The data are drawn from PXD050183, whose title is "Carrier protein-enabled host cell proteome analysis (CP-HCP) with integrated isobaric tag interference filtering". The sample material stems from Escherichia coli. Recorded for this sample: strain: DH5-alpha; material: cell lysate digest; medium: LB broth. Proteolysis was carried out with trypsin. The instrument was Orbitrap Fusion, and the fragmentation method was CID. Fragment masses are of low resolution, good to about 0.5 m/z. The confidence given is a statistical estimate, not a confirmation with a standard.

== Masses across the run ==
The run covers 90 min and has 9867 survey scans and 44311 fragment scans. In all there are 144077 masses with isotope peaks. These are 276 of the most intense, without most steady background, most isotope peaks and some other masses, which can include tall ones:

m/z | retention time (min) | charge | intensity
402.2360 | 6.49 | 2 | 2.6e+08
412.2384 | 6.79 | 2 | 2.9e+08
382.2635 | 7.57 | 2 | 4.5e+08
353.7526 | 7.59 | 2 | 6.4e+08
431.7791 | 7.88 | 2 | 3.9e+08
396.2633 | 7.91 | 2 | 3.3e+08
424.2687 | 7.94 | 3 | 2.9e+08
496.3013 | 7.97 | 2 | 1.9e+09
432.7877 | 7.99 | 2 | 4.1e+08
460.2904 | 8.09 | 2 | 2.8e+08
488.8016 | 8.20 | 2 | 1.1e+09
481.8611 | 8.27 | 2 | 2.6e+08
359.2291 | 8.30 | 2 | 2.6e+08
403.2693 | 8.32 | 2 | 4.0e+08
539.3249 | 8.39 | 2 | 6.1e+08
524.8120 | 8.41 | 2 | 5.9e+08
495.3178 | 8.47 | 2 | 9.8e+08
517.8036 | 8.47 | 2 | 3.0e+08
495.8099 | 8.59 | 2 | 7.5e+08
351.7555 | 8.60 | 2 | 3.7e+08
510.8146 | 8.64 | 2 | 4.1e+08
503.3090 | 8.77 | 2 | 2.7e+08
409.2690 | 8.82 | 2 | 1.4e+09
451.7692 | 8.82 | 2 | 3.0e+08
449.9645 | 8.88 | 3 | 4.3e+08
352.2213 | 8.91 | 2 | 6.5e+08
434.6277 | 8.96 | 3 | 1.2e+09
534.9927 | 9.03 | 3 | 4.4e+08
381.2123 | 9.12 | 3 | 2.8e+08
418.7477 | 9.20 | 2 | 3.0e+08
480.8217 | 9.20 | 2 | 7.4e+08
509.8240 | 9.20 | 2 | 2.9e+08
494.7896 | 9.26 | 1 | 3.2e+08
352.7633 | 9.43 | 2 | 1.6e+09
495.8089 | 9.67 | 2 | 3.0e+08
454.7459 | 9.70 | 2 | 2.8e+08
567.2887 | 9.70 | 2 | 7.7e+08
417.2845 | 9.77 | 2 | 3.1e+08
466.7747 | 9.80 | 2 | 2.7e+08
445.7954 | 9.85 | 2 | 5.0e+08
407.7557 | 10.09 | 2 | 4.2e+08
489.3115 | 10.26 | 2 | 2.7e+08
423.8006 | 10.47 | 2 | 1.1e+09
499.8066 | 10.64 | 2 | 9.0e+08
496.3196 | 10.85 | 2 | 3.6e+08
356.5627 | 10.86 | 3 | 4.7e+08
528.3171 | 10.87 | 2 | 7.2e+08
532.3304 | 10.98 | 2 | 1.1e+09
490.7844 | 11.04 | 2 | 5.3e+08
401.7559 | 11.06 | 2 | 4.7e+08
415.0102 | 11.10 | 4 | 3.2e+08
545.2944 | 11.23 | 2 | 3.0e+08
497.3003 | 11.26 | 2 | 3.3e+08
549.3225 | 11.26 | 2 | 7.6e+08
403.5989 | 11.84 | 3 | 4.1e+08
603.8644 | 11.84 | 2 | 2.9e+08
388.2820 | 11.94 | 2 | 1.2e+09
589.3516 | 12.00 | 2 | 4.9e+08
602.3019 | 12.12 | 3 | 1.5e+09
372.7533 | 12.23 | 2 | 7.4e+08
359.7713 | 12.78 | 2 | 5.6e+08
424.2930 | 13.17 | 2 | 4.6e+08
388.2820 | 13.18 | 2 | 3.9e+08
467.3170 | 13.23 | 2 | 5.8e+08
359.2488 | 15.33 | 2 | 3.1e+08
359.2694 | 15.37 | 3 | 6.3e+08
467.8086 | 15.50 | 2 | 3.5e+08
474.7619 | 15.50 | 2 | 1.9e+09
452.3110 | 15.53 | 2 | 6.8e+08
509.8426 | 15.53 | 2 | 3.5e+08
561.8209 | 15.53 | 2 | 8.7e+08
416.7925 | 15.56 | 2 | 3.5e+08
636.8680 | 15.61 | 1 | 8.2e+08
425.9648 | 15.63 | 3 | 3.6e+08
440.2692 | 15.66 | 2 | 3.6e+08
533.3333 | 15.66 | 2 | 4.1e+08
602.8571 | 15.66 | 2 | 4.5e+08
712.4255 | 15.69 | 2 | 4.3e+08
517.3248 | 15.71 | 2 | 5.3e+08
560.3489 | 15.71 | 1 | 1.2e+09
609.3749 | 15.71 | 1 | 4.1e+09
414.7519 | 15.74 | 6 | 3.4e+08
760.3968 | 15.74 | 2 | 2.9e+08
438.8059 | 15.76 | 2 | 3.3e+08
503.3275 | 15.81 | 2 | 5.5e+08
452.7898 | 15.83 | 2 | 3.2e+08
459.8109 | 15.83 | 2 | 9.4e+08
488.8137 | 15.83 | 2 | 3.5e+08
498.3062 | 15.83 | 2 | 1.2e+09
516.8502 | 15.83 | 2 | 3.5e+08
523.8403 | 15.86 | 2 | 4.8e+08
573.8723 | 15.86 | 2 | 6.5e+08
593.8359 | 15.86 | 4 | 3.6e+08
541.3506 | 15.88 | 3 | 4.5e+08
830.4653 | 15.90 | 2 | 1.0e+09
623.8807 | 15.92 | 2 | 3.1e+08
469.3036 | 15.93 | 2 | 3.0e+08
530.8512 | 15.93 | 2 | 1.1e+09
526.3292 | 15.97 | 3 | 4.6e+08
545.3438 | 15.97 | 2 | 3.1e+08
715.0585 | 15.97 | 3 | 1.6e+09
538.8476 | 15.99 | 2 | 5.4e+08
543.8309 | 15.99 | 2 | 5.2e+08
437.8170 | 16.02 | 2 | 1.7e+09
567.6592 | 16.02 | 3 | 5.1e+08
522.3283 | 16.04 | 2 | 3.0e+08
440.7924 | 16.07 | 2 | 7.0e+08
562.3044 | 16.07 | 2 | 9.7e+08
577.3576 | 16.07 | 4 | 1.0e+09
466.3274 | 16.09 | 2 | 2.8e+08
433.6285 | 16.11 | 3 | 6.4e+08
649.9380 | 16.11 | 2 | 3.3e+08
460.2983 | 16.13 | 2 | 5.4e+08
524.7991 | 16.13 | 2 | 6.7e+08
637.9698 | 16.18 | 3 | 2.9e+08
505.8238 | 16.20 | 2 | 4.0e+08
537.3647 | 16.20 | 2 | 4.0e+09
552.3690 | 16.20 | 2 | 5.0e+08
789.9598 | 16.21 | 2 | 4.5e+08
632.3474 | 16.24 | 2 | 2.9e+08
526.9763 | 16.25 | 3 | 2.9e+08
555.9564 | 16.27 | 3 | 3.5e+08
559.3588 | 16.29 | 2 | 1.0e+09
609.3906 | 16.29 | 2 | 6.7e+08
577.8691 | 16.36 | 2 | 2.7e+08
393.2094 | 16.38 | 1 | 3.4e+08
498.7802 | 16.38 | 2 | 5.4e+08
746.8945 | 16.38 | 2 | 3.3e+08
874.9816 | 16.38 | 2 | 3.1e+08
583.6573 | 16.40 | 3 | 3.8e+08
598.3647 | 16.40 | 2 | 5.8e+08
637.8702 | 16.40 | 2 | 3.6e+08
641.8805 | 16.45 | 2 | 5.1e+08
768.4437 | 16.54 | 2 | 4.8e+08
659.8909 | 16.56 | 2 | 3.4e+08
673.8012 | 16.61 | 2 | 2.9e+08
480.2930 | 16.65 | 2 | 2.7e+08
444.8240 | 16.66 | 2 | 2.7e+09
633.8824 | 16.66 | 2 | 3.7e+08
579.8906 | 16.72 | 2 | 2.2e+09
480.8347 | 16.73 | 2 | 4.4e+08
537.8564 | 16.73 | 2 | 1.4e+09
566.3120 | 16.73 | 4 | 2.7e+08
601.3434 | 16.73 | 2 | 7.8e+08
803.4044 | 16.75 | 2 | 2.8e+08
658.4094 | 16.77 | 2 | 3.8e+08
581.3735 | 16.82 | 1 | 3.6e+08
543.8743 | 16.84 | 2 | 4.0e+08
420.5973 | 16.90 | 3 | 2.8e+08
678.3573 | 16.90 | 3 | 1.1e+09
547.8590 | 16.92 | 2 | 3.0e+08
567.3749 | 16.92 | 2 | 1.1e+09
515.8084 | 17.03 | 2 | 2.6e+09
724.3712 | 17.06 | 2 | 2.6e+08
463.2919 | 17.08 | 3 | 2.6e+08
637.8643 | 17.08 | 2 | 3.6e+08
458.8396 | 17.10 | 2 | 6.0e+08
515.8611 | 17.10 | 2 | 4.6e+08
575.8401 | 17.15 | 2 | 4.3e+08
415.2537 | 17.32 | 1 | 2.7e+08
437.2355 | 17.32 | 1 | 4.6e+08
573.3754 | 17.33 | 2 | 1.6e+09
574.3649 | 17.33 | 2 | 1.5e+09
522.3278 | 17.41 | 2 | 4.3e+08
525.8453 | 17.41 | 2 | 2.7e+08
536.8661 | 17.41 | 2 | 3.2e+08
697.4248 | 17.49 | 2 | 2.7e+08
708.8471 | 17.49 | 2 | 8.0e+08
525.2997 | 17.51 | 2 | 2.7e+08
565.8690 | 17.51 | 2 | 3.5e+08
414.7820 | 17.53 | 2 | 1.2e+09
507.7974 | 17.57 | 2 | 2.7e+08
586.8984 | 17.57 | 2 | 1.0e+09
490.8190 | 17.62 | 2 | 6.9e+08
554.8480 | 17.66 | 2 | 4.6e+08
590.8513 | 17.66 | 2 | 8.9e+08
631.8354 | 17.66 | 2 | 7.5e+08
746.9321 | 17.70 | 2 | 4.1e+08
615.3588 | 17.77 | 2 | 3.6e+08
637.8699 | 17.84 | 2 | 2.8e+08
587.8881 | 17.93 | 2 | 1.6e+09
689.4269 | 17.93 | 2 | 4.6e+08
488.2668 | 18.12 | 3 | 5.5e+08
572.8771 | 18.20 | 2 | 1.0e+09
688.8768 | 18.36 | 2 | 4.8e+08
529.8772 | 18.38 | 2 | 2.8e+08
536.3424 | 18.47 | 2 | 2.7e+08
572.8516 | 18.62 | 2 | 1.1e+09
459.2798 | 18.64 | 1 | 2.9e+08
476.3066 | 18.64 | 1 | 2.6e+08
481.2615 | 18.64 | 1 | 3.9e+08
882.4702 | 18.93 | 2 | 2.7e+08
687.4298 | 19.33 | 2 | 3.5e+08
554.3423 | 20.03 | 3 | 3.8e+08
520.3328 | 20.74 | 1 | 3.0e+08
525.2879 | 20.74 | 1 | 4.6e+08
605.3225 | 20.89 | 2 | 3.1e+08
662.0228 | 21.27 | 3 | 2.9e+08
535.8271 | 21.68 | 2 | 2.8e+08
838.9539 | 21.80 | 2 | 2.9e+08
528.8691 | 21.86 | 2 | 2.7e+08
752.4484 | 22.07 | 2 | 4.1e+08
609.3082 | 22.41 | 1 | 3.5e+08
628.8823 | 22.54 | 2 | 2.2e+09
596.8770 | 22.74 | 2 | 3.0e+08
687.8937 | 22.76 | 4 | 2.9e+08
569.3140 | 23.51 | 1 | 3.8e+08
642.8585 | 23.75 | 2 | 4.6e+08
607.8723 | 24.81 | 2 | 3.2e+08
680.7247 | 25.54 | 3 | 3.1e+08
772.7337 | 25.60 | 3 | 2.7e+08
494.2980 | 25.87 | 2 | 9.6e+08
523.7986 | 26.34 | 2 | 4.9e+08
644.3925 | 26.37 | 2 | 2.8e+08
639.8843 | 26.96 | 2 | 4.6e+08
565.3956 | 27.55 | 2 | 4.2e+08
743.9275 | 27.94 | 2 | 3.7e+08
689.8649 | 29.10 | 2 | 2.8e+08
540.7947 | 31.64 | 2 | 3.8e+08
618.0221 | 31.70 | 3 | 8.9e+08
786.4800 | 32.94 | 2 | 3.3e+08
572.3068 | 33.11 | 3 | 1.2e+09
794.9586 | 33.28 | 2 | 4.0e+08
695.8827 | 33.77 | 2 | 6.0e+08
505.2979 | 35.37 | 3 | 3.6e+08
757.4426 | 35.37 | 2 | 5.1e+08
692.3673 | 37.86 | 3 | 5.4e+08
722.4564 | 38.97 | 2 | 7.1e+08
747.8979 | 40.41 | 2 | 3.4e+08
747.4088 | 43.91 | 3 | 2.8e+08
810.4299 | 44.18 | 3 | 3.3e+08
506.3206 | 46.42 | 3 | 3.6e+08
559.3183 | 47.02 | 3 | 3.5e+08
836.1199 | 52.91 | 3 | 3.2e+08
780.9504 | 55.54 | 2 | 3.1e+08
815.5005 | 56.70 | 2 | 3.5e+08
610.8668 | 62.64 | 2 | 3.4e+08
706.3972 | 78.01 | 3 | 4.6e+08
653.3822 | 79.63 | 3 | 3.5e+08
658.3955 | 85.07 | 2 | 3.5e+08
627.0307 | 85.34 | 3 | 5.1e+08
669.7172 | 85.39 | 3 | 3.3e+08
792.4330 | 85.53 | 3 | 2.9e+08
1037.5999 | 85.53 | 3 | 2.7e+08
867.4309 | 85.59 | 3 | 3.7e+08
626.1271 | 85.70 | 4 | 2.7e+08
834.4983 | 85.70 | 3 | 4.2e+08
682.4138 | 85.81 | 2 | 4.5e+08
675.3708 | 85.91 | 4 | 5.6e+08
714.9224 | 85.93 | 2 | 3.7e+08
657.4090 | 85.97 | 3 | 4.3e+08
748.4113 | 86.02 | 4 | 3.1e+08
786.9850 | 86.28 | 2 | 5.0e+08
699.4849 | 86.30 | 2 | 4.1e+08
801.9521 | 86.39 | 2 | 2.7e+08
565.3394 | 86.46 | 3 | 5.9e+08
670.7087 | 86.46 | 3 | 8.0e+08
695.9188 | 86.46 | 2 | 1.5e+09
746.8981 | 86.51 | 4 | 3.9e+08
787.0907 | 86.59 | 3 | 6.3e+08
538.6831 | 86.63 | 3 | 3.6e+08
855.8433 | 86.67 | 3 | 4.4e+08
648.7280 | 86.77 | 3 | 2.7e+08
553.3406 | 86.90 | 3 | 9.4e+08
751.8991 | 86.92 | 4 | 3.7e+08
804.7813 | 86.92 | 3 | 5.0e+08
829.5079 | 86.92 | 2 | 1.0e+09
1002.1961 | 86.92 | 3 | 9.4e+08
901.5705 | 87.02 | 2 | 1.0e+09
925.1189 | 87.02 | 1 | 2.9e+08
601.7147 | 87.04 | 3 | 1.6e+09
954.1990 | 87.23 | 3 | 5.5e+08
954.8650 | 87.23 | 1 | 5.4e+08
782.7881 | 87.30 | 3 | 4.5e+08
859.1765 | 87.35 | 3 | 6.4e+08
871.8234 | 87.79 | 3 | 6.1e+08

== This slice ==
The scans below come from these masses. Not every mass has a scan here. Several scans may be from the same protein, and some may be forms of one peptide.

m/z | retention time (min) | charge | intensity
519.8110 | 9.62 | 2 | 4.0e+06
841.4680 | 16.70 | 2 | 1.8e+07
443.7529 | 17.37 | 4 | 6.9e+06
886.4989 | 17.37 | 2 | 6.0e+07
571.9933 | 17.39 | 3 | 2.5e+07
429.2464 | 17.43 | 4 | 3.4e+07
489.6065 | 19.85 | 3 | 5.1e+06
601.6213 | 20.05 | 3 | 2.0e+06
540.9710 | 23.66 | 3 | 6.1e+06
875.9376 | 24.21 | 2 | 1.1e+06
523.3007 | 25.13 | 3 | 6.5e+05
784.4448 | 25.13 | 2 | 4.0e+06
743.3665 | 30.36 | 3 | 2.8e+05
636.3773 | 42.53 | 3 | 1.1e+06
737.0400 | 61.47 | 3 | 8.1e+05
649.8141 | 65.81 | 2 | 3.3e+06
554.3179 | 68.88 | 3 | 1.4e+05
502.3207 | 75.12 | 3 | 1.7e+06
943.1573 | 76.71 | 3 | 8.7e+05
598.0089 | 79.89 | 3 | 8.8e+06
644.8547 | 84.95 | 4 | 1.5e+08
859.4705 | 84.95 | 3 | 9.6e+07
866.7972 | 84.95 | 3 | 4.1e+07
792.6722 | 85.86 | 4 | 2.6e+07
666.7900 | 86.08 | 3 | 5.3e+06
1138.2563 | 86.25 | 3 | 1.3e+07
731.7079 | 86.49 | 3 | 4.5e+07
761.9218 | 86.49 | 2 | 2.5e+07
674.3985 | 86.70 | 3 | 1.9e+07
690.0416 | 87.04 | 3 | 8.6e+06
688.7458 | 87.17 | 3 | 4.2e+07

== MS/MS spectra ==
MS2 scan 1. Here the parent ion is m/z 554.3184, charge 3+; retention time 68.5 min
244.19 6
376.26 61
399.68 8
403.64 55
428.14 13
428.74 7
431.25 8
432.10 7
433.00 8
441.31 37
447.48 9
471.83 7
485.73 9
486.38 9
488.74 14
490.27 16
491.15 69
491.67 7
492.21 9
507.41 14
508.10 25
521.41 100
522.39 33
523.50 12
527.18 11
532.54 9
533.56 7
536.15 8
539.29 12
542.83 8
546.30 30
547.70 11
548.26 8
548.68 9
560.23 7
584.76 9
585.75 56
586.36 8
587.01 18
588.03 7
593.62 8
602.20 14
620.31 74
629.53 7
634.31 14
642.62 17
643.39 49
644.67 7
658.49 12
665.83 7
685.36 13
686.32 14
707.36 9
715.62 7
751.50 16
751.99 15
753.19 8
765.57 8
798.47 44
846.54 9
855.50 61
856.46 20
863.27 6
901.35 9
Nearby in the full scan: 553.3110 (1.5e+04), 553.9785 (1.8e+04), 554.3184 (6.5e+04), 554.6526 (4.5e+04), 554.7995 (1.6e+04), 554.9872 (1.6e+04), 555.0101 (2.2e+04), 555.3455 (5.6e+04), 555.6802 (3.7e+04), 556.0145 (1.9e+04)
Assignments: 376.26 (y(1)) | 491.15 (y(2)) | 620.31 (y(3)) | 403.64 (y(4)²⁺) | 863.27 (y(5)) | 488.74 (y(6)²⁺) | 685.36 (b(5)) | 798.47 (b(6)) | 399.68 (b(6)²⁺) | 855.50 (b(7)) | 428.14 (b(7)²⁺) | 521.41 (b(8)²⁺) | 585.75 (b(9)²⁺) | 643.39 (b(10)²⁺) | 634.31 (b(10)-H2O²⁺) | 548.26 (precursor-H2O³⁺) | 856.46 (b(7) 13C)
Matches:
* [TMT6plex]-AIAEALGWEDK[TMT6plex] [99%]

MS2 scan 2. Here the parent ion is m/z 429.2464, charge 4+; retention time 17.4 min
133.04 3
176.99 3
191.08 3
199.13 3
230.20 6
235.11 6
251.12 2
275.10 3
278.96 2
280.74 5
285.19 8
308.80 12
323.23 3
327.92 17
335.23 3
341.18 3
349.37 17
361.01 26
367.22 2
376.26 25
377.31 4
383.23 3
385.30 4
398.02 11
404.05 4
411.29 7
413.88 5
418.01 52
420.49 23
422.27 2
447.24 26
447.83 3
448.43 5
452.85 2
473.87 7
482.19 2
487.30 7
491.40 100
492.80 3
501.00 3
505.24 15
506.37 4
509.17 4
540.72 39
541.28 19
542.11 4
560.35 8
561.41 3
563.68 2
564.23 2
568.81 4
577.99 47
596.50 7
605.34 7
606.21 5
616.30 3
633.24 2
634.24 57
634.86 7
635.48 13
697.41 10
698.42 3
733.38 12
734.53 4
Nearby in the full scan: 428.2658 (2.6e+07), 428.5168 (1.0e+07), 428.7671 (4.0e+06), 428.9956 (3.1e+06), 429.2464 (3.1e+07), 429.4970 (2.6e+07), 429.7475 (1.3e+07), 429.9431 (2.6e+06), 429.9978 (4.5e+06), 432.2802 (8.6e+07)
Assignments: 376.26 (y(1)) | 447.24 (y(2)) | 560.35 (y(3)) | 697.41 (y(4)) | 349.37 (y(4)²⁺) | 418.01 (y(5)²⁺) | 491.40 (y(6)²⁺) | 327.92 (y(6)³⁺) | 540.72 (y(7)²⁺) | 605.34 (y(8)²⁺) | 505.24 (b(3)) | 733.38 (b(5)) | 509.17 (b(7)²⁺) | 577.99 (b(8)²⁺) | 616.30 (b(4)-H2O) | 361.01 (y(7)³⁺ or b(1)) | 634.24 (b(4) or b(9)²⁺) | 377.31 (y(1) 13C) | 506.37 (b(3) 13C) | 561.41 (y(3) 13C) | 698.42 (y(4) 13C) | 734.53 (b(5) 13C)
Matches:
* [TMT6plex]-MGSEVFHHLAK[TMT6plex] [99%]

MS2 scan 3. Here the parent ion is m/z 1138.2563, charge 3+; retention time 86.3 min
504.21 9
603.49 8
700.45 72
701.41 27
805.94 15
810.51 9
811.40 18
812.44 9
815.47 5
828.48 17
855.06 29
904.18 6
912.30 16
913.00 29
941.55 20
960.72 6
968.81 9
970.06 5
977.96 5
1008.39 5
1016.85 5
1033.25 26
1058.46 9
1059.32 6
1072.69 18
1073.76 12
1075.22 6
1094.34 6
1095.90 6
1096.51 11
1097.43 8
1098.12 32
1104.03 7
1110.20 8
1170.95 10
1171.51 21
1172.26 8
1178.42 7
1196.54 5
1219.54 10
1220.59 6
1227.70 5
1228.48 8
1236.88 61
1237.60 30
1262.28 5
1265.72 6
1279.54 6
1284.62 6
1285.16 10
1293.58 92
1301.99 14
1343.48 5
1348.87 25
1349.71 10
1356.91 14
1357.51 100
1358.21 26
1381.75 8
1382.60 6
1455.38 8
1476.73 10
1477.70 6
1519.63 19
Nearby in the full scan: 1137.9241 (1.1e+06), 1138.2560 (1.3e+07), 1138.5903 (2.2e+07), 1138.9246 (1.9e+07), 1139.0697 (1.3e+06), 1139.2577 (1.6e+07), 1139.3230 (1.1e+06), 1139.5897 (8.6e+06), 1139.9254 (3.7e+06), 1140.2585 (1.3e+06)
Assignments: 504.21 (y(3)) | 603.49 (y(4)) | 700.45 (y(5)) | 828.48 (y(6)) | 941.55 (y(7)) | 1072.69 (y(8)) | 1476.73 (y(11)) | 815.47 (b(5)) | 1058.46 (b(8)) | 1381.75 (b(11)) | 855.06 (b(14)²⁺) | 912.30 (b(15)²⁺) | 968.81 (b(16)²⁺) | 1033.25 (b(17)²⁺) | 1171.51 (b(19)²⁺) | 1236.88 (b(20)²⁺) | 1293.58 (b(21)²⁺) | 1357.51 (b(22)²⁺) | 1455.38 (b(24)²⁺) | 1519.63 (b(26)²⁺) | 810.51 (y(6)-H2O) | 811.40 (y(6)-NH3) | 1262.28 (y(21)-H2O²⁺) | 1227.70 (b(20)-H2O²⁺) | 1348.87 (y(10) or b(22)-NH3²⁺) | 812.44 (y(6)-NH3 13C) | 1059.32 (b(8) 13C) | 1073.76 (y(8) 13C) | 1382.60 (b(11) 13C)
Matches:
* [TMT6plex]-MNIINGGEHADNNVDIQEFMIQPVGAK[TMT6plex] [99%]

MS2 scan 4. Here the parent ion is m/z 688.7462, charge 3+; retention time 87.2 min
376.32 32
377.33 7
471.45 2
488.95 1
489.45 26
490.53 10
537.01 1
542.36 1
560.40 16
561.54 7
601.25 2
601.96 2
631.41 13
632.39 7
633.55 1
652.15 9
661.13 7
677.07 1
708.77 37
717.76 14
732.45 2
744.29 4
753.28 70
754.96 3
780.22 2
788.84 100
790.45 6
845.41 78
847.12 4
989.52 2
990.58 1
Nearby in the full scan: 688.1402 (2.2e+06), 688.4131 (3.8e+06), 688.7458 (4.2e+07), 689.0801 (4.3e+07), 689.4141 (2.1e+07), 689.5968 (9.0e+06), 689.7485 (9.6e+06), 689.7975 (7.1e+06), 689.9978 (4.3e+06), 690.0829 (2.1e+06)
Assignments: 376.32 (y(1)) | 489.45 (y(2)) | 560.40 (y(3)) | 631.41 (y(4)) | 989.52 (b(7)) | 661.13 (b(10)²⁺) | 717.76 (b(11)²⁺) | 753.28 (b(12)²⁺) | 788.84 (b(13)²⁺) | 652.15 (b(10)-H2O²⁺) | 708.77 (b(11)-H2O²⁺) | 845.41 (y(6) or b(14)²⁺) | 490.53 (y(2) 13C) | 561.54 (y(3) 13C) | 990.58 (b(7) 13C)
Matches:
* [TMT6plex]-FNQIGSLTETLAAIK[TMT6plex] [99%]

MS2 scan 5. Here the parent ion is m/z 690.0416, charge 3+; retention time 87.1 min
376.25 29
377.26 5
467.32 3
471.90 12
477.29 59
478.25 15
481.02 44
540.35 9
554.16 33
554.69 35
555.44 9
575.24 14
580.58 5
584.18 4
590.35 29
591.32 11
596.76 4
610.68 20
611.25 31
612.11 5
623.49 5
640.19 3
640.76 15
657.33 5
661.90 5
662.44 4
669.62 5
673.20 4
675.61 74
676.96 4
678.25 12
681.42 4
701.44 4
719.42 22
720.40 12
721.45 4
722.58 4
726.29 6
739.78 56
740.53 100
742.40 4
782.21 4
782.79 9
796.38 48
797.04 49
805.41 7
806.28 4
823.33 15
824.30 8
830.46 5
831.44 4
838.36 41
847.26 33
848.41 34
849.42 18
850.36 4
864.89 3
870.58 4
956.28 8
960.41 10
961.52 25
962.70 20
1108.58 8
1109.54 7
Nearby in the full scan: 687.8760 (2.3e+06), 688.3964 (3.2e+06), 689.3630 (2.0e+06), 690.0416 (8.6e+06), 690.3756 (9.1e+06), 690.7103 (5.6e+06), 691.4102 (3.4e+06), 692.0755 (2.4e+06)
Assignments: 376.25 (y(1)) | 477.29 (y(2)) | 590.35 (y(3)) | 719.42 (y(4)) | 848.41 (y(5)) | 961.52 (y(6)) | 1108.58 (y(7)) | 623.49 (y(8)²⁺) | 575.24 (b(3)) | 823.33 (b(5)) | 960.41 (b(6)) | 554.16 (b(7)²⁺) | 611.25 (b(8)²⁺) | 675.61 (b(9)²⁺) | 739.78 (b(10)²⁺) | 796.38 (b(11)²⁺) | 847.26 (b(12)²⁺) | 701.44 (y(4)-H2O) | 830.46 (y(5)-H2O) | 805.41 (b(5)-H2O) | 471.90 (b(6)-H2O²⁺) | 481.02 (b(6)²⁺ or y(6)²⁺) | 377.26 (y(1) 13C) | 478.25 (y(2) 13C) | 591.32 (y(3) 13C) | 720.40 (y(4) 13C) | 806.28 (b(5)-H2O 13C) | 824.30 (b(5) 13C) | 849.42 (y(5) 13C)
Matches:
* [TMT6plex]-SEEFTHFLEELTK[TMT6plex] [99%]

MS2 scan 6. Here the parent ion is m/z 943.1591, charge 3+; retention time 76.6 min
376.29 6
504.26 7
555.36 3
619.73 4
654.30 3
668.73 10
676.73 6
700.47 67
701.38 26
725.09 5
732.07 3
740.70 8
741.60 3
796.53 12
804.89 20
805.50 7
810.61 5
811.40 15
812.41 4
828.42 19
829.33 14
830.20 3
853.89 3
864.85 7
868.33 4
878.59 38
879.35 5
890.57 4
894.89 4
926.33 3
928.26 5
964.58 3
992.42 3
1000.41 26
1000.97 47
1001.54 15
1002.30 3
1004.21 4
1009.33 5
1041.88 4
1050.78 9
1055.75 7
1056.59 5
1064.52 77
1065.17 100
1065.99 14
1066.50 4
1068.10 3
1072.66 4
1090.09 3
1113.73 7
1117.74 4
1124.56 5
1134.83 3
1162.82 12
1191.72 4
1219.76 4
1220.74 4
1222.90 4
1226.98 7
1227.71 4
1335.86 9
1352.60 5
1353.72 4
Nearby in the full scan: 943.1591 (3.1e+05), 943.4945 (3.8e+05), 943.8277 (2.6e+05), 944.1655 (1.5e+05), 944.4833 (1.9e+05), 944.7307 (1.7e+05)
Against scan 3, the neutral mass is about 585.29 Da lighter. The peaks in common include scan 3's y(3), y(5), y(6) and y(8). Moved by the same mass, divided by the ion's charge: scan 3's b(19)²⁺ to 878.59 (b(14)²⁺ here), b(21)²⁺ to 1000.97 (b(16)²⁺ here), b(22)²⁺ to 1064.52 (b(17)²⁺ here), b(24)²⁺ to 1162.82 (b(19)²⁺ here).
Assignments: 376.29 (y(1)) | 504.26 (y(3)) | 700.47 (y(5)) | 828.42 (y(6)) | 1072.66 (y(8)) | 1219.76 (y(9)) | 804.89 (b(13)²⁺) | 878.59 (b(14)²⁺) | 1000.97 (b(16)²⁺) | 1064.52 (b(17)²⁺) | 1162.82 (b(19)²⁺) | 811.40 (y(6)-NH3) | 796.53 (b(6) or b(13)-NH3²⁺) | 701.38 (y(5) 13C) | 812.41 (y(6)-NH3 13C)
Matches:
* [TMT6plex]-GGEHADNNVDIQEFMIQPVGAK[TMT6plex] [90%]

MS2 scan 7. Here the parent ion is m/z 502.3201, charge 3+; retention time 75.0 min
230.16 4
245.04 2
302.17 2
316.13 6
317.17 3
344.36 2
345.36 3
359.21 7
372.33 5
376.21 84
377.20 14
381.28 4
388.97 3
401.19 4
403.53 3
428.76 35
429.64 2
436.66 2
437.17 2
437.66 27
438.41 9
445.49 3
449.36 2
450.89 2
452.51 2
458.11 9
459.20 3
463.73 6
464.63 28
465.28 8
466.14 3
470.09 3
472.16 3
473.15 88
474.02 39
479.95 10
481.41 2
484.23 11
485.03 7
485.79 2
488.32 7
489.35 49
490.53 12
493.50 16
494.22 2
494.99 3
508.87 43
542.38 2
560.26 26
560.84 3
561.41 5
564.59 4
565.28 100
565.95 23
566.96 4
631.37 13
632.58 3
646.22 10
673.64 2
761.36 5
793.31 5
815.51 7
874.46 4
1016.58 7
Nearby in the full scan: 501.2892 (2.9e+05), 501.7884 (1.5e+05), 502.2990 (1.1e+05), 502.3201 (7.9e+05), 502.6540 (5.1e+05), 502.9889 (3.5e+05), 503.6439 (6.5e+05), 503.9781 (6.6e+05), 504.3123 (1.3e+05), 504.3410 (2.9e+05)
Relative to scan 4, this peptide measures about 559.28 Da lighter. The peaks in common include scan 4's y(1), y(2), y(3) and y(4). Moved by the same mass, divided by the ion's charge: scan 4's b(10)²⁺ to 381.28 (b(5)²⁺ here), b(11)²⁺ to 437.66 (b(6)²⁺ here), b(12)²⁺ to 473.15 (b(7)²⁺ here), b(13)²⁺ to 508.87 (b(8)²⁺ here).
Assignments: 376.21 (y(1)) | 489.35 (y(2)) | 560.26 (y(3)) | 631.37 (y(4)) | 761.36 (b(5)) | 381.28 (b(5)²⁺) | 874.46 (b(6)) | 437.66 (b(6)²⁺) | 473.15 (b(7)²⁺) | 1016.58 (b(8)) | 508.87 (b(8)²⁺) | 565.28 (b(9)²⁺) | 359.21 (y(1)-NH3) | 542.38 (y(3)-H2O) | 428.76 (b(6)-H2O²⁺) | 377.20 (y(1) 13C) | 490.53 (y(2) 13C)
Matches:
* [TMT6plex]-SLTETLAAIK[TMT6plex] [99%]

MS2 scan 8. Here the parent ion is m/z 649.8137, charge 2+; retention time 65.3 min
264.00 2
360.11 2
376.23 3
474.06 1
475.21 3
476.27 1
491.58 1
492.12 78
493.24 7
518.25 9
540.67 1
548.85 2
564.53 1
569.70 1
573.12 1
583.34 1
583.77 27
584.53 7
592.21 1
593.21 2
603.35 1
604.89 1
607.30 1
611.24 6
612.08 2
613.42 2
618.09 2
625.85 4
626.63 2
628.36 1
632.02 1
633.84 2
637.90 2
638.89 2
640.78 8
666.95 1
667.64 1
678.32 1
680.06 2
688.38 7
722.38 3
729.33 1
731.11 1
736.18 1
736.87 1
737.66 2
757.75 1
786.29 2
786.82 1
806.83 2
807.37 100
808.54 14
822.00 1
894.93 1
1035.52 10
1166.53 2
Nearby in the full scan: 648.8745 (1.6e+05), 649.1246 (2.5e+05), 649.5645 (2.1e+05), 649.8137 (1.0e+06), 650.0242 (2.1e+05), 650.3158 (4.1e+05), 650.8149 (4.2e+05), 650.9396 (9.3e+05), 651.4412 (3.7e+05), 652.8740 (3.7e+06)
Assignments: 264.00 (y(2)) | 492.12 (y(4)) | 688.38 (y(6)) | 611.24 (b(3)) | 807.37 (b(5)) | 1035.52 (b(7)) | 475.21 (y(4)-NH3) | 593.21 (b(3)-H2O) | 640.78 (precursor-H2O²⁺) | 493.24 (y(4) 13C) | 612.08 (b(3) 13C) | 808.54 (b(5) 13C)
Matches:
* [TMT6plex]-YSMPVPMMN [98%]

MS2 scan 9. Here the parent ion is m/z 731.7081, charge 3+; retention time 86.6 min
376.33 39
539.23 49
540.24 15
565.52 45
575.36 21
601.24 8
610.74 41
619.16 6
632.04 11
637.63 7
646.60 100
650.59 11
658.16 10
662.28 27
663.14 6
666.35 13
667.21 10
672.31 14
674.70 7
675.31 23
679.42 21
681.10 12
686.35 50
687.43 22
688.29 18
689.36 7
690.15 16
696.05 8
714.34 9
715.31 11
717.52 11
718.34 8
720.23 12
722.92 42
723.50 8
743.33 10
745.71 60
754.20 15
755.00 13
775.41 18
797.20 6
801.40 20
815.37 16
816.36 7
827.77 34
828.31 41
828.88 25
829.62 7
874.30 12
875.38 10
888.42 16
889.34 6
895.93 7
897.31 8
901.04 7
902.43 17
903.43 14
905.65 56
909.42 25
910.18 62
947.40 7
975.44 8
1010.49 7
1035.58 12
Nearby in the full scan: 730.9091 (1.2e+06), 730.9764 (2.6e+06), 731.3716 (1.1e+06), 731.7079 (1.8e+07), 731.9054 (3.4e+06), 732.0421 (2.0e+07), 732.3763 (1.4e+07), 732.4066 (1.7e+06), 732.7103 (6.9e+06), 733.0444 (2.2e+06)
Assignments: 376.33 (y(1)) | 539.23 (y(2)) | 686.35 (y(3)) | 815.37 (y(4)) | 902.43 (y(5)) | 672.31 (b(4)) | 743.33 (b(5)) | 874.30 (b(6)) | 575.36 (b(8)²⁺) | 610.74 (b(9)²⁺) | 646.60 (b(10)²⁺) | 690.15 (b(11)²⁺) | 754.20 (b(12)²⁺) | 828.31 (b(13)²⁺) | 909.42 (b(14)²⁺) | 540.24 (y(2) 13C) | 687.43 (y(3) 13C) | 816.36 (y(4) 13C)
Matches:
* [TMT6plex]-DITLAMDC[Carbamidomethyl]AASEFYK[TMT6plex] [90%]

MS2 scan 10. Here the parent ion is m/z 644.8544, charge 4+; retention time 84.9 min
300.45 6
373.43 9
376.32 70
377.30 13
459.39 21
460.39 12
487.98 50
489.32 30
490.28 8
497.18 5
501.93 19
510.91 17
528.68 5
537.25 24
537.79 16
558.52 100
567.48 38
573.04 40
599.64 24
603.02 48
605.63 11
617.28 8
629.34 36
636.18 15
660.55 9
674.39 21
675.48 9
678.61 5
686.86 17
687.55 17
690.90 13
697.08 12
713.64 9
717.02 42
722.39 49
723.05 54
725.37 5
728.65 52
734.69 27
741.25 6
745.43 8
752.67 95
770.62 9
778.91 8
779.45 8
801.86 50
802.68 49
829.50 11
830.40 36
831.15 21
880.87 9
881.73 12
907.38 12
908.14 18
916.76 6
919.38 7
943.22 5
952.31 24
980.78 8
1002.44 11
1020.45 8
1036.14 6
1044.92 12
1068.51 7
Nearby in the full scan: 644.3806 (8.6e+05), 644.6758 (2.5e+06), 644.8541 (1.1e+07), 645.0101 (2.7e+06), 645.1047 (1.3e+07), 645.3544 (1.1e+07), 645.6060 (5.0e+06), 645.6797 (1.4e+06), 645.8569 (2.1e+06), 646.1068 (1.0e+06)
Assignments: 376.32 (y(1)) | 489.32 (y(2)) | 617.28 (y(3)) | 674.39 (y(4)) | 745.43 (y(5)) | 373.43 (y(5)²⁺) | 459.39 (y(7)²⁺) | 487.98 (y(8)²⁺) | 573.04 (y(10)²⁺) | 629.34 (y(11)²⁺) | 686.86 (y(12)²⁺) | 722.39 (y(13)²⁺) | 779.45 (y(14)²⁺) | 829.50 (y(15)²⁺) | 919.38 (b(7)) | 1020.45 (b(8)) | 660.55 (b(11)²⁺) | 717.02 (b(12)²⁺) | 752.67 (b(13)²⁺) | 801.86 (b(14)²⁺) | 830.40 (b(15)²⁺) | 880.87 (b(16)²⁺) | 916.76 (b(17)²⁺) | 952.31 (b(18)²⁺) | 980.78 (b(19)²⁺) | 1044.92 (b(20)²⁺) | 1002.44 (b(8)-H2O) | 943.22 (b(18)-H2O²⁺) | 377.30 (y(1) 13C) | 490.28 (y(2) 13C) | 675.48 (y(4) 13C)
Matches:
* [TMT6plex]-SGETEDATIADLAVGTAAGQIK[TMT6plex] [99%]

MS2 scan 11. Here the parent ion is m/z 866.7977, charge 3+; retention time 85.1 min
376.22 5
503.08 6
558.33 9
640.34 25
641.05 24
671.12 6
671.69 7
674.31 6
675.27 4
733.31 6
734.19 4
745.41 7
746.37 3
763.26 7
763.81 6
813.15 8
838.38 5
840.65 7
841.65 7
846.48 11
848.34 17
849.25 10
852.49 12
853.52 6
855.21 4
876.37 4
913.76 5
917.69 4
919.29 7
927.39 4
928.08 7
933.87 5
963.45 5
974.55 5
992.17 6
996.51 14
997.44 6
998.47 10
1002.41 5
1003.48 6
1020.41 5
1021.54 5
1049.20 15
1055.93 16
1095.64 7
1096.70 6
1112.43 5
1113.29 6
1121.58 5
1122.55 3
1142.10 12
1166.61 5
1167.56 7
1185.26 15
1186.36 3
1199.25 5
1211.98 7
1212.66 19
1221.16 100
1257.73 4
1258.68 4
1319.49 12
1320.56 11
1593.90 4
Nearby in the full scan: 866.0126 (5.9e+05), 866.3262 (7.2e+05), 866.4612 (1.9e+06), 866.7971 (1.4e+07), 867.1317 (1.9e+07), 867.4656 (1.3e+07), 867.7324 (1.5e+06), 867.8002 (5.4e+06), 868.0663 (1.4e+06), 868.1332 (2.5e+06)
Assignments: no ion series assigned
Matches: unassigned

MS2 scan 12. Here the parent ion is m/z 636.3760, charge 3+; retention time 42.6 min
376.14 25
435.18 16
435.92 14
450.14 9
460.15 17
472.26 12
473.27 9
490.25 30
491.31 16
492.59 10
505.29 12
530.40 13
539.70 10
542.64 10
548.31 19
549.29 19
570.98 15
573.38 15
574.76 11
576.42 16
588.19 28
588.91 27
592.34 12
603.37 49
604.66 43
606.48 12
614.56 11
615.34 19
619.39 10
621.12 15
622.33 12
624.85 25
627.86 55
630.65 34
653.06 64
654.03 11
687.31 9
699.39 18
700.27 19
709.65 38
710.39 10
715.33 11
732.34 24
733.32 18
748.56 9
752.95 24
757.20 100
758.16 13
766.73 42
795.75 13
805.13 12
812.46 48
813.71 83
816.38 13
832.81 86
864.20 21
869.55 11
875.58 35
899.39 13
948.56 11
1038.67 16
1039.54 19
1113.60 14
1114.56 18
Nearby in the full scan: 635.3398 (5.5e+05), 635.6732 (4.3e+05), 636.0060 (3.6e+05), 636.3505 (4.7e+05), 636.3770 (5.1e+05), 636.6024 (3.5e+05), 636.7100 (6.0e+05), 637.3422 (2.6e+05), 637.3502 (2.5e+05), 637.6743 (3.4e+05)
Assignments: 376.14 (y(1)) | 490.25 (y(2)) | 603.37 (y(3)) | 732.34 (y(4)) | 869.55 (y(5)) | 548.31 (y(7)²⁺) | 604.66 (y(8)²⁺) | 472.26 (b(2)) | 699.39 (b(4)) | 812.46 (b(5)) | 588.19 (b(8)²⁺) | 653.06 (b(9)²⁺) | 709.65 (b(10)²⁺) | 766.73 (b(11)²⁺) | 715.33 (y(4)-NH3) | 630.65 (precursor-H2O³⁺)
Matches:
* [TMT6plex]-EILNLPEHELNK[TMT6plex] [99%]

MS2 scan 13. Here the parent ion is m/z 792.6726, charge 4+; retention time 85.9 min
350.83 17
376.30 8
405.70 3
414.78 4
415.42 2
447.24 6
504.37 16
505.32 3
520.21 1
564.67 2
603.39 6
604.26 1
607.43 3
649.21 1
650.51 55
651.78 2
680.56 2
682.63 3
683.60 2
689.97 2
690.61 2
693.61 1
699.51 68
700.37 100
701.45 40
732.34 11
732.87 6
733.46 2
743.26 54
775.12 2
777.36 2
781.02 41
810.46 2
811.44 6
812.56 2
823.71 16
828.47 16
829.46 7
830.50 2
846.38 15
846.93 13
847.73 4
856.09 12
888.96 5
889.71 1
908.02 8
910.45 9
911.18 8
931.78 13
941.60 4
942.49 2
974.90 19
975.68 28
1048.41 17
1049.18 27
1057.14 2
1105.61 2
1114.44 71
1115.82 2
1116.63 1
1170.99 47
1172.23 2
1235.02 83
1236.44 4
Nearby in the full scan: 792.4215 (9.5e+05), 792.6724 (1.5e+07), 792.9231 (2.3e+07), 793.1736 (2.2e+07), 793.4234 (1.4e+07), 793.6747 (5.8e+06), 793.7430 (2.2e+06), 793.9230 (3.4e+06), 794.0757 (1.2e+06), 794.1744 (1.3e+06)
Against scan 3, the neutral mass is about 245.09 Da lighter. The peaks in common include scan 3's y(3), y(4), y(5), y(6) and y(7). Moved by the same mass, divided by the ion's charge: that scan's b(14)²⁺ to 732.34 (b(12)²⁺ here), b(16)²⁺ to 846.38 (b(14)²⁺ here), b(17)²⁺ to 910.45 (b(15)²⁺ here), b(20)²⁺ to 1114.44 (b(18)²⁺ here), b(21)²⁺ to 1170.99 (b(19)²⁺ here).
Assignments: 376.30 (y(1)) | 447.24 (y(2)) | 504.37 (y(3)) | 603.39 (y(4)) | 700.37 (y(5)) | 350.83 (y(5)²⁺) | 828.47 (y(6)) | 414.78 (y(6)²⁺) | 941.60 (y(7)) | 732.34 (b(12)²⁺) | 846.38 (b(14)²⁺) | 910.45 (b(15)²⁺) | 974.90 (b(16)²⁺) | 1048.41 (b(17)²⁺) | 1114.44 (b(18)²⁺) | 1170.99 (b(19)²⁺) | 1235.02 (b(20)²⁺) | 811.44 (y(6)-NH3) | 781.02 (b(13)-H2O²⁺) | 505.32 (y(3) 13C) | 604.26 (y(4) 13C) | 701.45 (y(5) 13C) | 812.56 (y(6)-NH3 13C) | 829.46 (y(6) 13C) | 942.49 (y(7) 13C)
Matches:
* [TMT6plex]-IINGGEHADNNVDIQEFMIQPVGAK[TMT6plex] [99%]

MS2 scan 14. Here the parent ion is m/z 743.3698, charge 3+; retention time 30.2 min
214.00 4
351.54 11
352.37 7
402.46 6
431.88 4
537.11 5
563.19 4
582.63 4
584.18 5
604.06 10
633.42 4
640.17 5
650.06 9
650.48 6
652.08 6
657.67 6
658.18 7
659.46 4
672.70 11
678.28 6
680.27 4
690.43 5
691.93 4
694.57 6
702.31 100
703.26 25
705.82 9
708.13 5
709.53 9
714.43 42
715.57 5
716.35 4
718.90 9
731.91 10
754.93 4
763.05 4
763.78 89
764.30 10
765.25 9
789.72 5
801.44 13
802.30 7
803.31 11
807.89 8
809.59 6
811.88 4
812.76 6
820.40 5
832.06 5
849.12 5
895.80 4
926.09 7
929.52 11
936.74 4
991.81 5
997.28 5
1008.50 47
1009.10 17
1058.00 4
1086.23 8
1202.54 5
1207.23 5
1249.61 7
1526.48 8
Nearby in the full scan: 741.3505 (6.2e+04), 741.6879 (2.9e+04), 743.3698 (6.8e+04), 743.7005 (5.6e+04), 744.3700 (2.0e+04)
Assignments: no ion series assigned
Matches: no peptide assigned

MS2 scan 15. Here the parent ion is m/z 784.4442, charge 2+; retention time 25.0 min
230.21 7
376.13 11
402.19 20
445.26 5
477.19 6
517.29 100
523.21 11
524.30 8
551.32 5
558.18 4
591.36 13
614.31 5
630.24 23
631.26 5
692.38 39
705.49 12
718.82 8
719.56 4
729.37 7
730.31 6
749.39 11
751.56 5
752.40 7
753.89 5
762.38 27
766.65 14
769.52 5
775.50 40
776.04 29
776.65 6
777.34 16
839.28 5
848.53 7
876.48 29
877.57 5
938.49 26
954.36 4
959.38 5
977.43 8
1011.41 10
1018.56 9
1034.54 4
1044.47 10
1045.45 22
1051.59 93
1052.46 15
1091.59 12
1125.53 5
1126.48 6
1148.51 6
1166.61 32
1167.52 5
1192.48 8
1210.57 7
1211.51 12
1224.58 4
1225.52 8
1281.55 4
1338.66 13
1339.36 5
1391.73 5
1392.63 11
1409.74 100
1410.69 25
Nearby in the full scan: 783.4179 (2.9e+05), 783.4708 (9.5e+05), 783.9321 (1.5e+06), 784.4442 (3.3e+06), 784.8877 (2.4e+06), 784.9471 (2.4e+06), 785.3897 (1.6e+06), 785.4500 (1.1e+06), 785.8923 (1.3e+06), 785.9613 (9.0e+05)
Assignments: 376.13 (y(1)) | 477.19 (y(2)) | 591.36 (y(3)) | 692.38 (y(4)) | 938.49 (y(6)) | 1051.59 (y(7)) | 1166.61 (y(8)) | 1281.55 (y(9)) | 402.19 (b(2)) | 517.29 (b(3)) | 630.24 (b(4)) | 777.34 (b(5)) | 876.48 (b(6)) | 977.43 (b(7)) | 1091.59 (b(8)) | 1192.48 (b(9)) | 1034.54 (y(7)-NH3) | 959.38 (b(7)-H2O) | 749.39 (a(5)) | 848.53 (a(6)) | 775.50 (precursor-H2O²⁺) | 631.26 (b(4) 13C) | 877.57 (b(6) 13C) | 1052.46 (y(7) 13C) | 1167.52 (y(8) 13C)
Matches:
* [TMT6plex]-GDDLFVTNTK[TMT6plex] [99%]

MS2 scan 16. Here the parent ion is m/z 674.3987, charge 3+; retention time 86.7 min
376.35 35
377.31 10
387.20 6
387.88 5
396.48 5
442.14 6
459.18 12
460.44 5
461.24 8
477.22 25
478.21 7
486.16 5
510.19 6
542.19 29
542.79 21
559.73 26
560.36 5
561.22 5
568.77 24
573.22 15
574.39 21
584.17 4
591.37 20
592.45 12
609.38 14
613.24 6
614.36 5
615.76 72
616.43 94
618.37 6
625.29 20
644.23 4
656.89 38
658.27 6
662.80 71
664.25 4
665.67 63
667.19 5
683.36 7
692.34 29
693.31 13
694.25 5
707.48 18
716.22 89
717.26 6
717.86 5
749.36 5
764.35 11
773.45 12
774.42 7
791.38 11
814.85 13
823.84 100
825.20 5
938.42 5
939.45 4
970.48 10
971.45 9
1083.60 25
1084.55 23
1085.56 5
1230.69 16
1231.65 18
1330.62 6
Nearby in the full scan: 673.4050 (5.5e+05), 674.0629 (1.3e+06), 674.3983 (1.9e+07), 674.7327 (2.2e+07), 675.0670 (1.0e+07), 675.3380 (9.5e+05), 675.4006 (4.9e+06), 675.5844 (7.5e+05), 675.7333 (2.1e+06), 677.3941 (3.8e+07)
Compared with scan 15, the neutral mass is about 453.30 Da heavier. Recurring here: scan 15's y(1), y(2), y(3), y(4) and y(6). Shifted by that mass: that scan's b(3) to 970.48 (b(7) here), b(4) to 1083.60 (b(8) here), b(5) to 1230.69 (b(9) here).
Assignments: 376.35 (y(1)) | 477.22 (y(2)) | 591.37 (y(3)) | 692.34 (y(4)) | 791.38 (y(5)) | 938.42 (y(6)) | 683.36 (b(4)) | 970.48 (b(7)) | 1083.60 (b(8)) | 542.19 (b(8)²⁺) | 1230.69 (b(9)) | 615.76 (b(9)²⁺) | 665.67 (b(10)²⁺) | 716.22 (b(11)²⁺) | 823.84 (b(13)²⁺) | 574.39 (y(3)-NH3) | 377.31 (y(1) 13C) | 478.21 (y(2) 13C) | 693.31 (y(4) 13C)
Matches:
* [TMT6plex]-IQLVGDDLFVTNTK[TMT6plex] [99%]

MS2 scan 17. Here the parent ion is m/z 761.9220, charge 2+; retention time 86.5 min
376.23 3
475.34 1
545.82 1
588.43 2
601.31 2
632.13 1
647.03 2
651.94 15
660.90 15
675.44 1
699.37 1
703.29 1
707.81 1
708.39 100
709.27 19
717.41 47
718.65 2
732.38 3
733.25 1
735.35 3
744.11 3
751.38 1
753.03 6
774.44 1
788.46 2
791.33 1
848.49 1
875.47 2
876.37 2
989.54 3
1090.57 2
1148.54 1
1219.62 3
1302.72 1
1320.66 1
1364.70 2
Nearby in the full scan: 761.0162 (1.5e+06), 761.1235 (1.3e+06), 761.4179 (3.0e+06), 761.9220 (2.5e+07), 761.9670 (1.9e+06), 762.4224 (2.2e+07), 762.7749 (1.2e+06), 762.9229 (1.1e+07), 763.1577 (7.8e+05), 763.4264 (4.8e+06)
Assignments: 732.38 (b(4)) | 989.54 (b(7)) | 1090.57 (b(8)) | 1219.62 (b(9)) | 1320.66 (b(10)) | 601.31 (b(3)-H2O) | 753.03 (precursor-H2O²⁺) | 733.25 (b(4) 13C)
Matches:
* [TMT6plex]-FNQIGSLTETLA [90%]

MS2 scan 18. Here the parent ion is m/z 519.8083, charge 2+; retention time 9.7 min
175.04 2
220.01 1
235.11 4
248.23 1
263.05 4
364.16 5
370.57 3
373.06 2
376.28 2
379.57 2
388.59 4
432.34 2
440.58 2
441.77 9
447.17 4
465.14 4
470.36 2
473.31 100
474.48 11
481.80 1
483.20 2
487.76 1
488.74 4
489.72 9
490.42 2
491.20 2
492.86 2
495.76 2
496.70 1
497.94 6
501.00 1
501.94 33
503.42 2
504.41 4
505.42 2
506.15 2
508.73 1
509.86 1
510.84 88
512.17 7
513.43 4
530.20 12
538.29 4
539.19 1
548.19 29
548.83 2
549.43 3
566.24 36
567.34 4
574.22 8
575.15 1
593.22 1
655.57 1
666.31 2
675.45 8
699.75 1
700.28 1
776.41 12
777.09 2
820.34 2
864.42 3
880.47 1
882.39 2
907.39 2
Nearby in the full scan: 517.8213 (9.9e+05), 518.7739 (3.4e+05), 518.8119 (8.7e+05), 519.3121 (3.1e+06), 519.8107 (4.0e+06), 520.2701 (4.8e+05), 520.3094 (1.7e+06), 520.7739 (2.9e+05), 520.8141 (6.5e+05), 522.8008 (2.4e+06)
Assignments: 473.31 (y(2)) | 574.22 (y(3)) | 675.45 (y(4)) | 776.41 (y(5)) | 470.36 (y(6)²⁺) | 263.05 (b(2)) | 364.16 (b(3)) | 465.14 (b(4)) | 566.24 (b(5)) | 447.17 (b(4)-H2O) | 548.19 (b(5)-H2O) | 235.11 (a(2)) | 538.29 (a(5)) | 510.84 (precursor-H2O²⁺) | 474.48 (y(2) 13C) | 567.34 (b(5) 13C) | 575.15 (y(3) 13C)
Matches:
* VYTTTPK[TMT6plex] [99%]

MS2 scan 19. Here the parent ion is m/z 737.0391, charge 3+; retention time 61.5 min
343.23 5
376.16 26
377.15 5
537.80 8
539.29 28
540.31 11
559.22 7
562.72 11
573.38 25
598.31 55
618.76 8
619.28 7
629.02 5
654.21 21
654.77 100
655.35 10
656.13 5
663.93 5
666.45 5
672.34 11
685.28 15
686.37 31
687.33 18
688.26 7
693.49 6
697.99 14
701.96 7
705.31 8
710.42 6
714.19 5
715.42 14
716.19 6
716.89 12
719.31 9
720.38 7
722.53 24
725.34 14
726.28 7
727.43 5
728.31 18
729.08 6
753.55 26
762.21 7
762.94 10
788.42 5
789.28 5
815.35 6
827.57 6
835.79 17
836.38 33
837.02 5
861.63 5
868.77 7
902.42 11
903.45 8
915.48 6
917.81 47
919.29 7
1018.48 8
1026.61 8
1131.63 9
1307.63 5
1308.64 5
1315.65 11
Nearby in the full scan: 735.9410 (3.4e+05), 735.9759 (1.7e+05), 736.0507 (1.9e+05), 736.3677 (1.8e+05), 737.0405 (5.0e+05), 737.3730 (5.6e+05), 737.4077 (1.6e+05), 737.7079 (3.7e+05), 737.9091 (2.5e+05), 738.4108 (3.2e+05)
Against scan 9, this peptide measures about 15.99 Da heavier. The peaks in common include scan 9's b(4), y(1), y(2), y(3), y(4) and y(5). Moved by the same mass, divided by the ion's charge: scan 9's b(9)²⁺ to 618.76, b(10)²⁺ to 654.77, b(11)²⁺ to 697.99, b(12)²⁺ to 762.21, b(13)²⁺ to 836.38.
Assignments: 376.16 (y(1)) | 539.29 (y(2)) | 686.37 (y(3)) | 815.35 (y(4)) | 902.42 (y(5)) | 559.22 (b(3)) | 672.34 (b(4)) | 618.76 (b(9)²⁺) | 1307.63 (b(10)) | 654.77 (b(10)²⁺) | 697.99 (b(11)²⁺) | 762.21 (b(12)²⁺) | 836.38 (b(13)²⁺) | 917.81 (b(14)²⁺) | 753.55 (b(12)-H2O²⁺) | 715.42 (a(5)) | 377.15 (y(1) 13C) | 540.31 (y(2) 13C) | 687.33 (y(3) 13C) | 903.45 (y(5) 13C) | 1308.64 (b(10) 13C)
Matches:
* [TMT6plex]-DITLAM[Oxidation]DC[Carbamidomethyl]AASEFYK[TMT6plex] [99%]

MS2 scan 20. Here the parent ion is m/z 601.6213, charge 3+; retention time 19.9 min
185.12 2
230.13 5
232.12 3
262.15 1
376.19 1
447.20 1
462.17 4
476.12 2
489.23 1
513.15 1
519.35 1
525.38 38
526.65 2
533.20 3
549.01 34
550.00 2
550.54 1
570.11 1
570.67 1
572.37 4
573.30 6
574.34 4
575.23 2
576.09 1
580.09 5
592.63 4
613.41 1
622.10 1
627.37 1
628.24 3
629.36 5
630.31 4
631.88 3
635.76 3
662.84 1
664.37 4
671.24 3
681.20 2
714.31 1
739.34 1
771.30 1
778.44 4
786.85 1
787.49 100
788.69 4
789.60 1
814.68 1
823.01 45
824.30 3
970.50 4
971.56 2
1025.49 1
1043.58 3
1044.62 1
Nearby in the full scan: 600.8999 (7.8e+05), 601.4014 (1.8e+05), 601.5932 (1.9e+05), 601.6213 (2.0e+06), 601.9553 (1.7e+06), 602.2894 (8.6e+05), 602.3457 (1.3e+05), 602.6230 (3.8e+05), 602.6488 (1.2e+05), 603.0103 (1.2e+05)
Assignments: no ion series assigned
Matches: no peptide assigned

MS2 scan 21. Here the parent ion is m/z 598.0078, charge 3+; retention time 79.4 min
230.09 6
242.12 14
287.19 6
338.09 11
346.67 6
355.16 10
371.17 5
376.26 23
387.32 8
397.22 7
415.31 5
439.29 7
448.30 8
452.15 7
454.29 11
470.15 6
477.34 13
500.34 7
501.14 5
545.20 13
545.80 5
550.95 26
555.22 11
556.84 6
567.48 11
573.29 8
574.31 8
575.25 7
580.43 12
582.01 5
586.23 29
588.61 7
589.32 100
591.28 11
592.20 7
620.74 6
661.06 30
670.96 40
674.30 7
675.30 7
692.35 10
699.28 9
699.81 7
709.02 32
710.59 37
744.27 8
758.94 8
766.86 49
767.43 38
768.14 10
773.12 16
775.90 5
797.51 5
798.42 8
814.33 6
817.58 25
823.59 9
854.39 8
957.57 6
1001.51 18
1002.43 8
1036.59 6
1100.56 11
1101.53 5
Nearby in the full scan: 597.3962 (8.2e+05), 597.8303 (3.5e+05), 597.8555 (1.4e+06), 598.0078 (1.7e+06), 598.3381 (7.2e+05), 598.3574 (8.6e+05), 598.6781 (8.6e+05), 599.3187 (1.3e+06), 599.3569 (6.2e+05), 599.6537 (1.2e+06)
Compared with scan 16, the neutral mass is about 229.17 Da lighter. The peaks in common include that scan's y(1), y(2), y(3) and y(4). Shifted by that mass, divided by the ion's charge: that scan's b(4) to 454.29, b(8) to 854.39, b(9) to 1001.51, b(10)²⁺ to 550.95, b(13)²⁺ to 709.02.
Assignments: 376.26 (y(1)) | 477.34 (y(2)) | 591.28 (y(3)) | 692.35 (y(4)) | 346.67 (y(4)²⁺) | 775.90 (y(12)²⁺) | 242.12 (b(2)) | 355.16 (b(3)) | 454.29 (b(4)) | 371.17 (b(7)²⁺) | 854.39 (b(8)) | 1001.51 (b(9)) | 1100.56 (b(10)) | 550.95 (b(10)²⁺) | 709.02 (b(13)²⁺) | 573.29 (y(3)-H2O) | 574.31 (y(3)-NH3) | 674.30 (y(4)-H2O) | 661.06 (y(10)-H2O²⁺) | 710.59 (y(11)-H2O²⁺) | 766.86 (y(12)-H2O²⁺) | 338.09 (b(3)-NH3) | 699.81 (b(13)-H2O²⁺) | 1002.43 (b(9) 13C) | 1101.53 (b(10) 13C)
Matches:
* IQLVGDDLFVTNTK[TMT6plex] [99%]

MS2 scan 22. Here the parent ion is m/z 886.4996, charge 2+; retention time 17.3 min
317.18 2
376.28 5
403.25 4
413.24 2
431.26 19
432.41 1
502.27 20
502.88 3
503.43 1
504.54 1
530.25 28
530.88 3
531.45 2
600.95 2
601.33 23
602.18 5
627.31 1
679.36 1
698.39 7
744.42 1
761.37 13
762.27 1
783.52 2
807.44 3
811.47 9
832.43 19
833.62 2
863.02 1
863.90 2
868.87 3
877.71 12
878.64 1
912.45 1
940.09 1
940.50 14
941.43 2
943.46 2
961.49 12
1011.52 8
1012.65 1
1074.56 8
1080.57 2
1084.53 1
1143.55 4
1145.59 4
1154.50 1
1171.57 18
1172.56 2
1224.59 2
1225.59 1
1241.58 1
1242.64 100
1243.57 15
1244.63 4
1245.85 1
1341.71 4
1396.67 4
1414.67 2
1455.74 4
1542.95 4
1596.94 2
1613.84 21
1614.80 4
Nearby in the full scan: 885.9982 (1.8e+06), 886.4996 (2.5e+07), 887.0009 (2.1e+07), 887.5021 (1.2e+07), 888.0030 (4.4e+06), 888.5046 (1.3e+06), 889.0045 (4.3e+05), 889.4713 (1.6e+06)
Assignments: 376.28 (y(1)) | 601.33 (y(3)) | 761.37 (y(4)) | 832.43 (y(5)) | 961.49 (y(6)) | 1074.56 (y(7)) | 1145.59 (y(8)) | 1242.64 (y(9)) | 1341.71 (y(10)) | 1455.74 (y(11)) | 317.18 (b(1)) | 431.26 (b(2)) | 530.25 (b(3)) | 627.31 (b(4)) | 698.39 (b(5)) | 811.47 (b(6)) | 940.50 (b(7)) | 1011.52 (b(8)) | 1171.57 (b(9)) | 1396.67 (b(11)) | 943.46 (y(6)-H2O) | 1224.59 (y(9)-H2O) | 413.24 (b(2)-H2O) | 403.25 (a(2)) | 502.27 (a(3)) | 1143.55 (a(9)) | 877.71 (precursor-H2O²⁺) | 432.41 (b(2) 13C) | 602.18 (y(3) 13C) | 762.27 (y(4) 13C) | 833.62 (y(5) 13C) | 941.43 (b(7) 13C) | 1012.65 (b(8) 13C) | 1172.56 (b(9) 13C) | 1243.57 (y(9) 13C)
Matches:
* [TMT6plex]-SNVPALEAC[Carbamidomethyl]PQK[TMT6plex] [99%]

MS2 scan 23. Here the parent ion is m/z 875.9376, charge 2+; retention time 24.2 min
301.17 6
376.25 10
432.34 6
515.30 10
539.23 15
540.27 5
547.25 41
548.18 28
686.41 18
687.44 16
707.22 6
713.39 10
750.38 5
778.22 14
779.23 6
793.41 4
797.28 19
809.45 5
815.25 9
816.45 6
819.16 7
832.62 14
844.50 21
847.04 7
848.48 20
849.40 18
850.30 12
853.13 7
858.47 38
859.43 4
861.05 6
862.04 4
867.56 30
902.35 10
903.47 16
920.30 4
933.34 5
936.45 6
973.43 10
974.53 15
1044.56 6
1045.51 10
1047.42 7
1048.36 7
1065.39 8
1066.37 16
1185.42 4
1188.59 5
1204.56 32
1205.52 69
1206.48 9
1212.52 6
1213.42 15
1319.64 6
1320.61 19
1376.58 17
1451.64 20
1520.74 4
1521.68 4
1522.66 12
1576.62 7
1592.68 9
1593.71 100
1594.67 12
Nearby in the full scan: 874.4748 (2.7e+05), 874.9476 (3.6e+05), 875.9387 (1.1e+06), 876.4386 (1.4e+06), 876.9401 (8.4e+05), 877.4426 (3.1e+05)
Compared with scan 9, the neutral mass is about 442.24 Da lighter. The peaks in common include scan 9's y(1), y(2), y(3) and y(5). Moved by the same mass: that scan's b(5) to 301.17 (b(1) here), b(6) to 432.34 (b(2) here).
Assignments: 376.25 (y(1)) | 539.23 (y(2)) | 686.41 (y(3)) | 902.35 (y(5)) | 973.43 (y(6)) | 1044.56 (y(7)) | 1204.56 (y(8)) | 1319.64 (y(9)) | 301.17 (b(1)) | 432.34 (b(2)) | 547.25 (b(3)) | 707.22 (b(4)) | 778.22 (b(5)) | 849.40 (b(6)) | 936.45 (b(7)) | 1065.39 (b(8)) | 1212.52 (b(9)) | 1047.42 (b(8)-H2O) | 750.38 (a(5)) | 540.27 (y(2) 13C) | 779.23 (b(5) 13C) | 850.30 (b(6) 13C)
Matches:
* [TMT6plex]-AMDC[Carbamidomethyl]AASEFYK[TMT6plex] [99%]

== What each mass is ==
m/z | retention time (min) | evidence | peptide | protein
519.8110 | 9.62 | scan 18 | VYTTTPK[TMT6plex] | rpsL
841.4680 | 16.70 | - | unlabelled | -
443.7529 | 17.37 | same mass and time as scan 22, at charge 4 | [TMT6plex]-SNVPALEAC[Carbamidomethyl]PQK[TMT6plex] | rpsL
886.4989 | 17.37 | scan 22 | [TMT6plex]-SNVPALEAC[Carbamidomethyl]PQK[TMT6plex] | rpsL
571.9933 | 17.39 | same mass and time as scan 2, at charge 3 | [TMT6plex]-MGSEVFHHLAK[TMT6plex] | eno
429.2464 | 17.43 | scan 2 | [TMT6plex]-MGSEVFHHLAK[TMT6plex] | eno
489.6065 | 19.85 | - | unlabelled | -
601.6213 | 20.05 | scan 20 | unlabelled | -
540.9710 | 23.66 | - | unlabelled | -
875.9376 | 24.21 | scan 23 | [TMT6plex]-AMDC[Carbamidomethyl]AASEFYK[TMT6plex] | eno
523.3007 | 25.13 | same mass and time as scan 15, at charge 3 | [TMT6plex]-GDDLFVTNTK[TMT6plex] | eno
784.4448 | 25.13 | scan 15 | [TMT6plex]-GDDLFVTNTK[TMT6plex] | eno
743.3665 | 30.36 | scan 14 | unlabelled | -
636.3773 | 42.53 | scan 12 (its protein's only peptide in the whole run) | [TMT6plex]-EILNLPEHELNK[TMT6plex] | oppD (rests on one peptide)
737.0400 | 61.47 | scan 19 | [TMT6plex]-DITLAM[Oxidation]DC[Carbamidomethyl]AASEFYK[TMT6plex] | eno
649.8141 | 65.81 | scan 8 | [TMT6plex]-YSMPVPMMN | eno
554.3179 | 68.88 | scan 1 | [TMT6plex]-AIAEALGWEDK[TMT6plex] | obg (or a close relative)
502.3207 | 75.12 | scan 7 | [TMT6plex]-SLTETLAAIK[TMT6plex] | eno
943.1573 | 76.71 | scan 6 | [TMT6plex]-GGEHADNNVDIQEFMIQPVGAK[TMT6plex] | eno
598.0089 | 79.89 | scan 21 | IQLVGDDLFVTNTK[TMT6plex] | eno
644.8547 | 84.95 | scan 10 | [TMT6plex]-SGETEDATIADLAVGTAAGQIK[TMT6plex] | eno
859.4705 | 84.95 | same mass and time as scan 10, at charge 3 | [TMT6plex]-SGETEDATIADLAVGTAAGQIK[TMT6plex] | eno
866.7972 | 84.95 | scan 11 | unlabelled | -
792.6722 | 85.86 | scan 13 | [TMT6plex]-IINGGEHADNNVDIQEFMIQPVGAK[TMT6plex] | eno
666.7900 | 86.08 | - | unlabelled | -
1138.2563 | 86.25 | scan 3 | [TMT6plex]-MNIINGGEHADNNVDIQEFMIQPVGAK[TMT6plex] | eno
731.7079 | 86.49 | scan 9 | [TMT6plex]-DITLAMDC[Carbamidomethyl]AASEFYK[TMT6plex] | eno
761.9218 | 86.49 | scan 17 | [TMT6plex]-FNQIGSLTETLA | eno
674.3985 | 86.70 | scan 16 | [TMT6plex]-IQLVGDDLFVTNTK[TMT6plex] | eno
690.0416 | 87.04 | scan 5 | [TMT6plex]-SEEFTHFLEELTK[TMT6plex] | eno
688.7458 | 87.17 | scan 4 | [TMT6plex]-FNQIGSLTETLAAIK[TMT6plex] | eno

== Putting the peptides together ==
- Scans 2, 3, 4, 5, 6, 7, 8, 9, 10, 13, 15, 16, 17, 19, 21 and 23: 14 peptides of Enolase (eno, P0A6Q1). These scans cover residues 144-177, 185-195, 240-254, 270-282, 312-325, 343-357 and 372-393 of its 432 residues.
- Scans 18 and 22: 2 peptides of Small ribosomal subunit protein uS12 (rpsL, P0A7S5). These scans cover residues 19-30 and 37-43 of its 124 residues.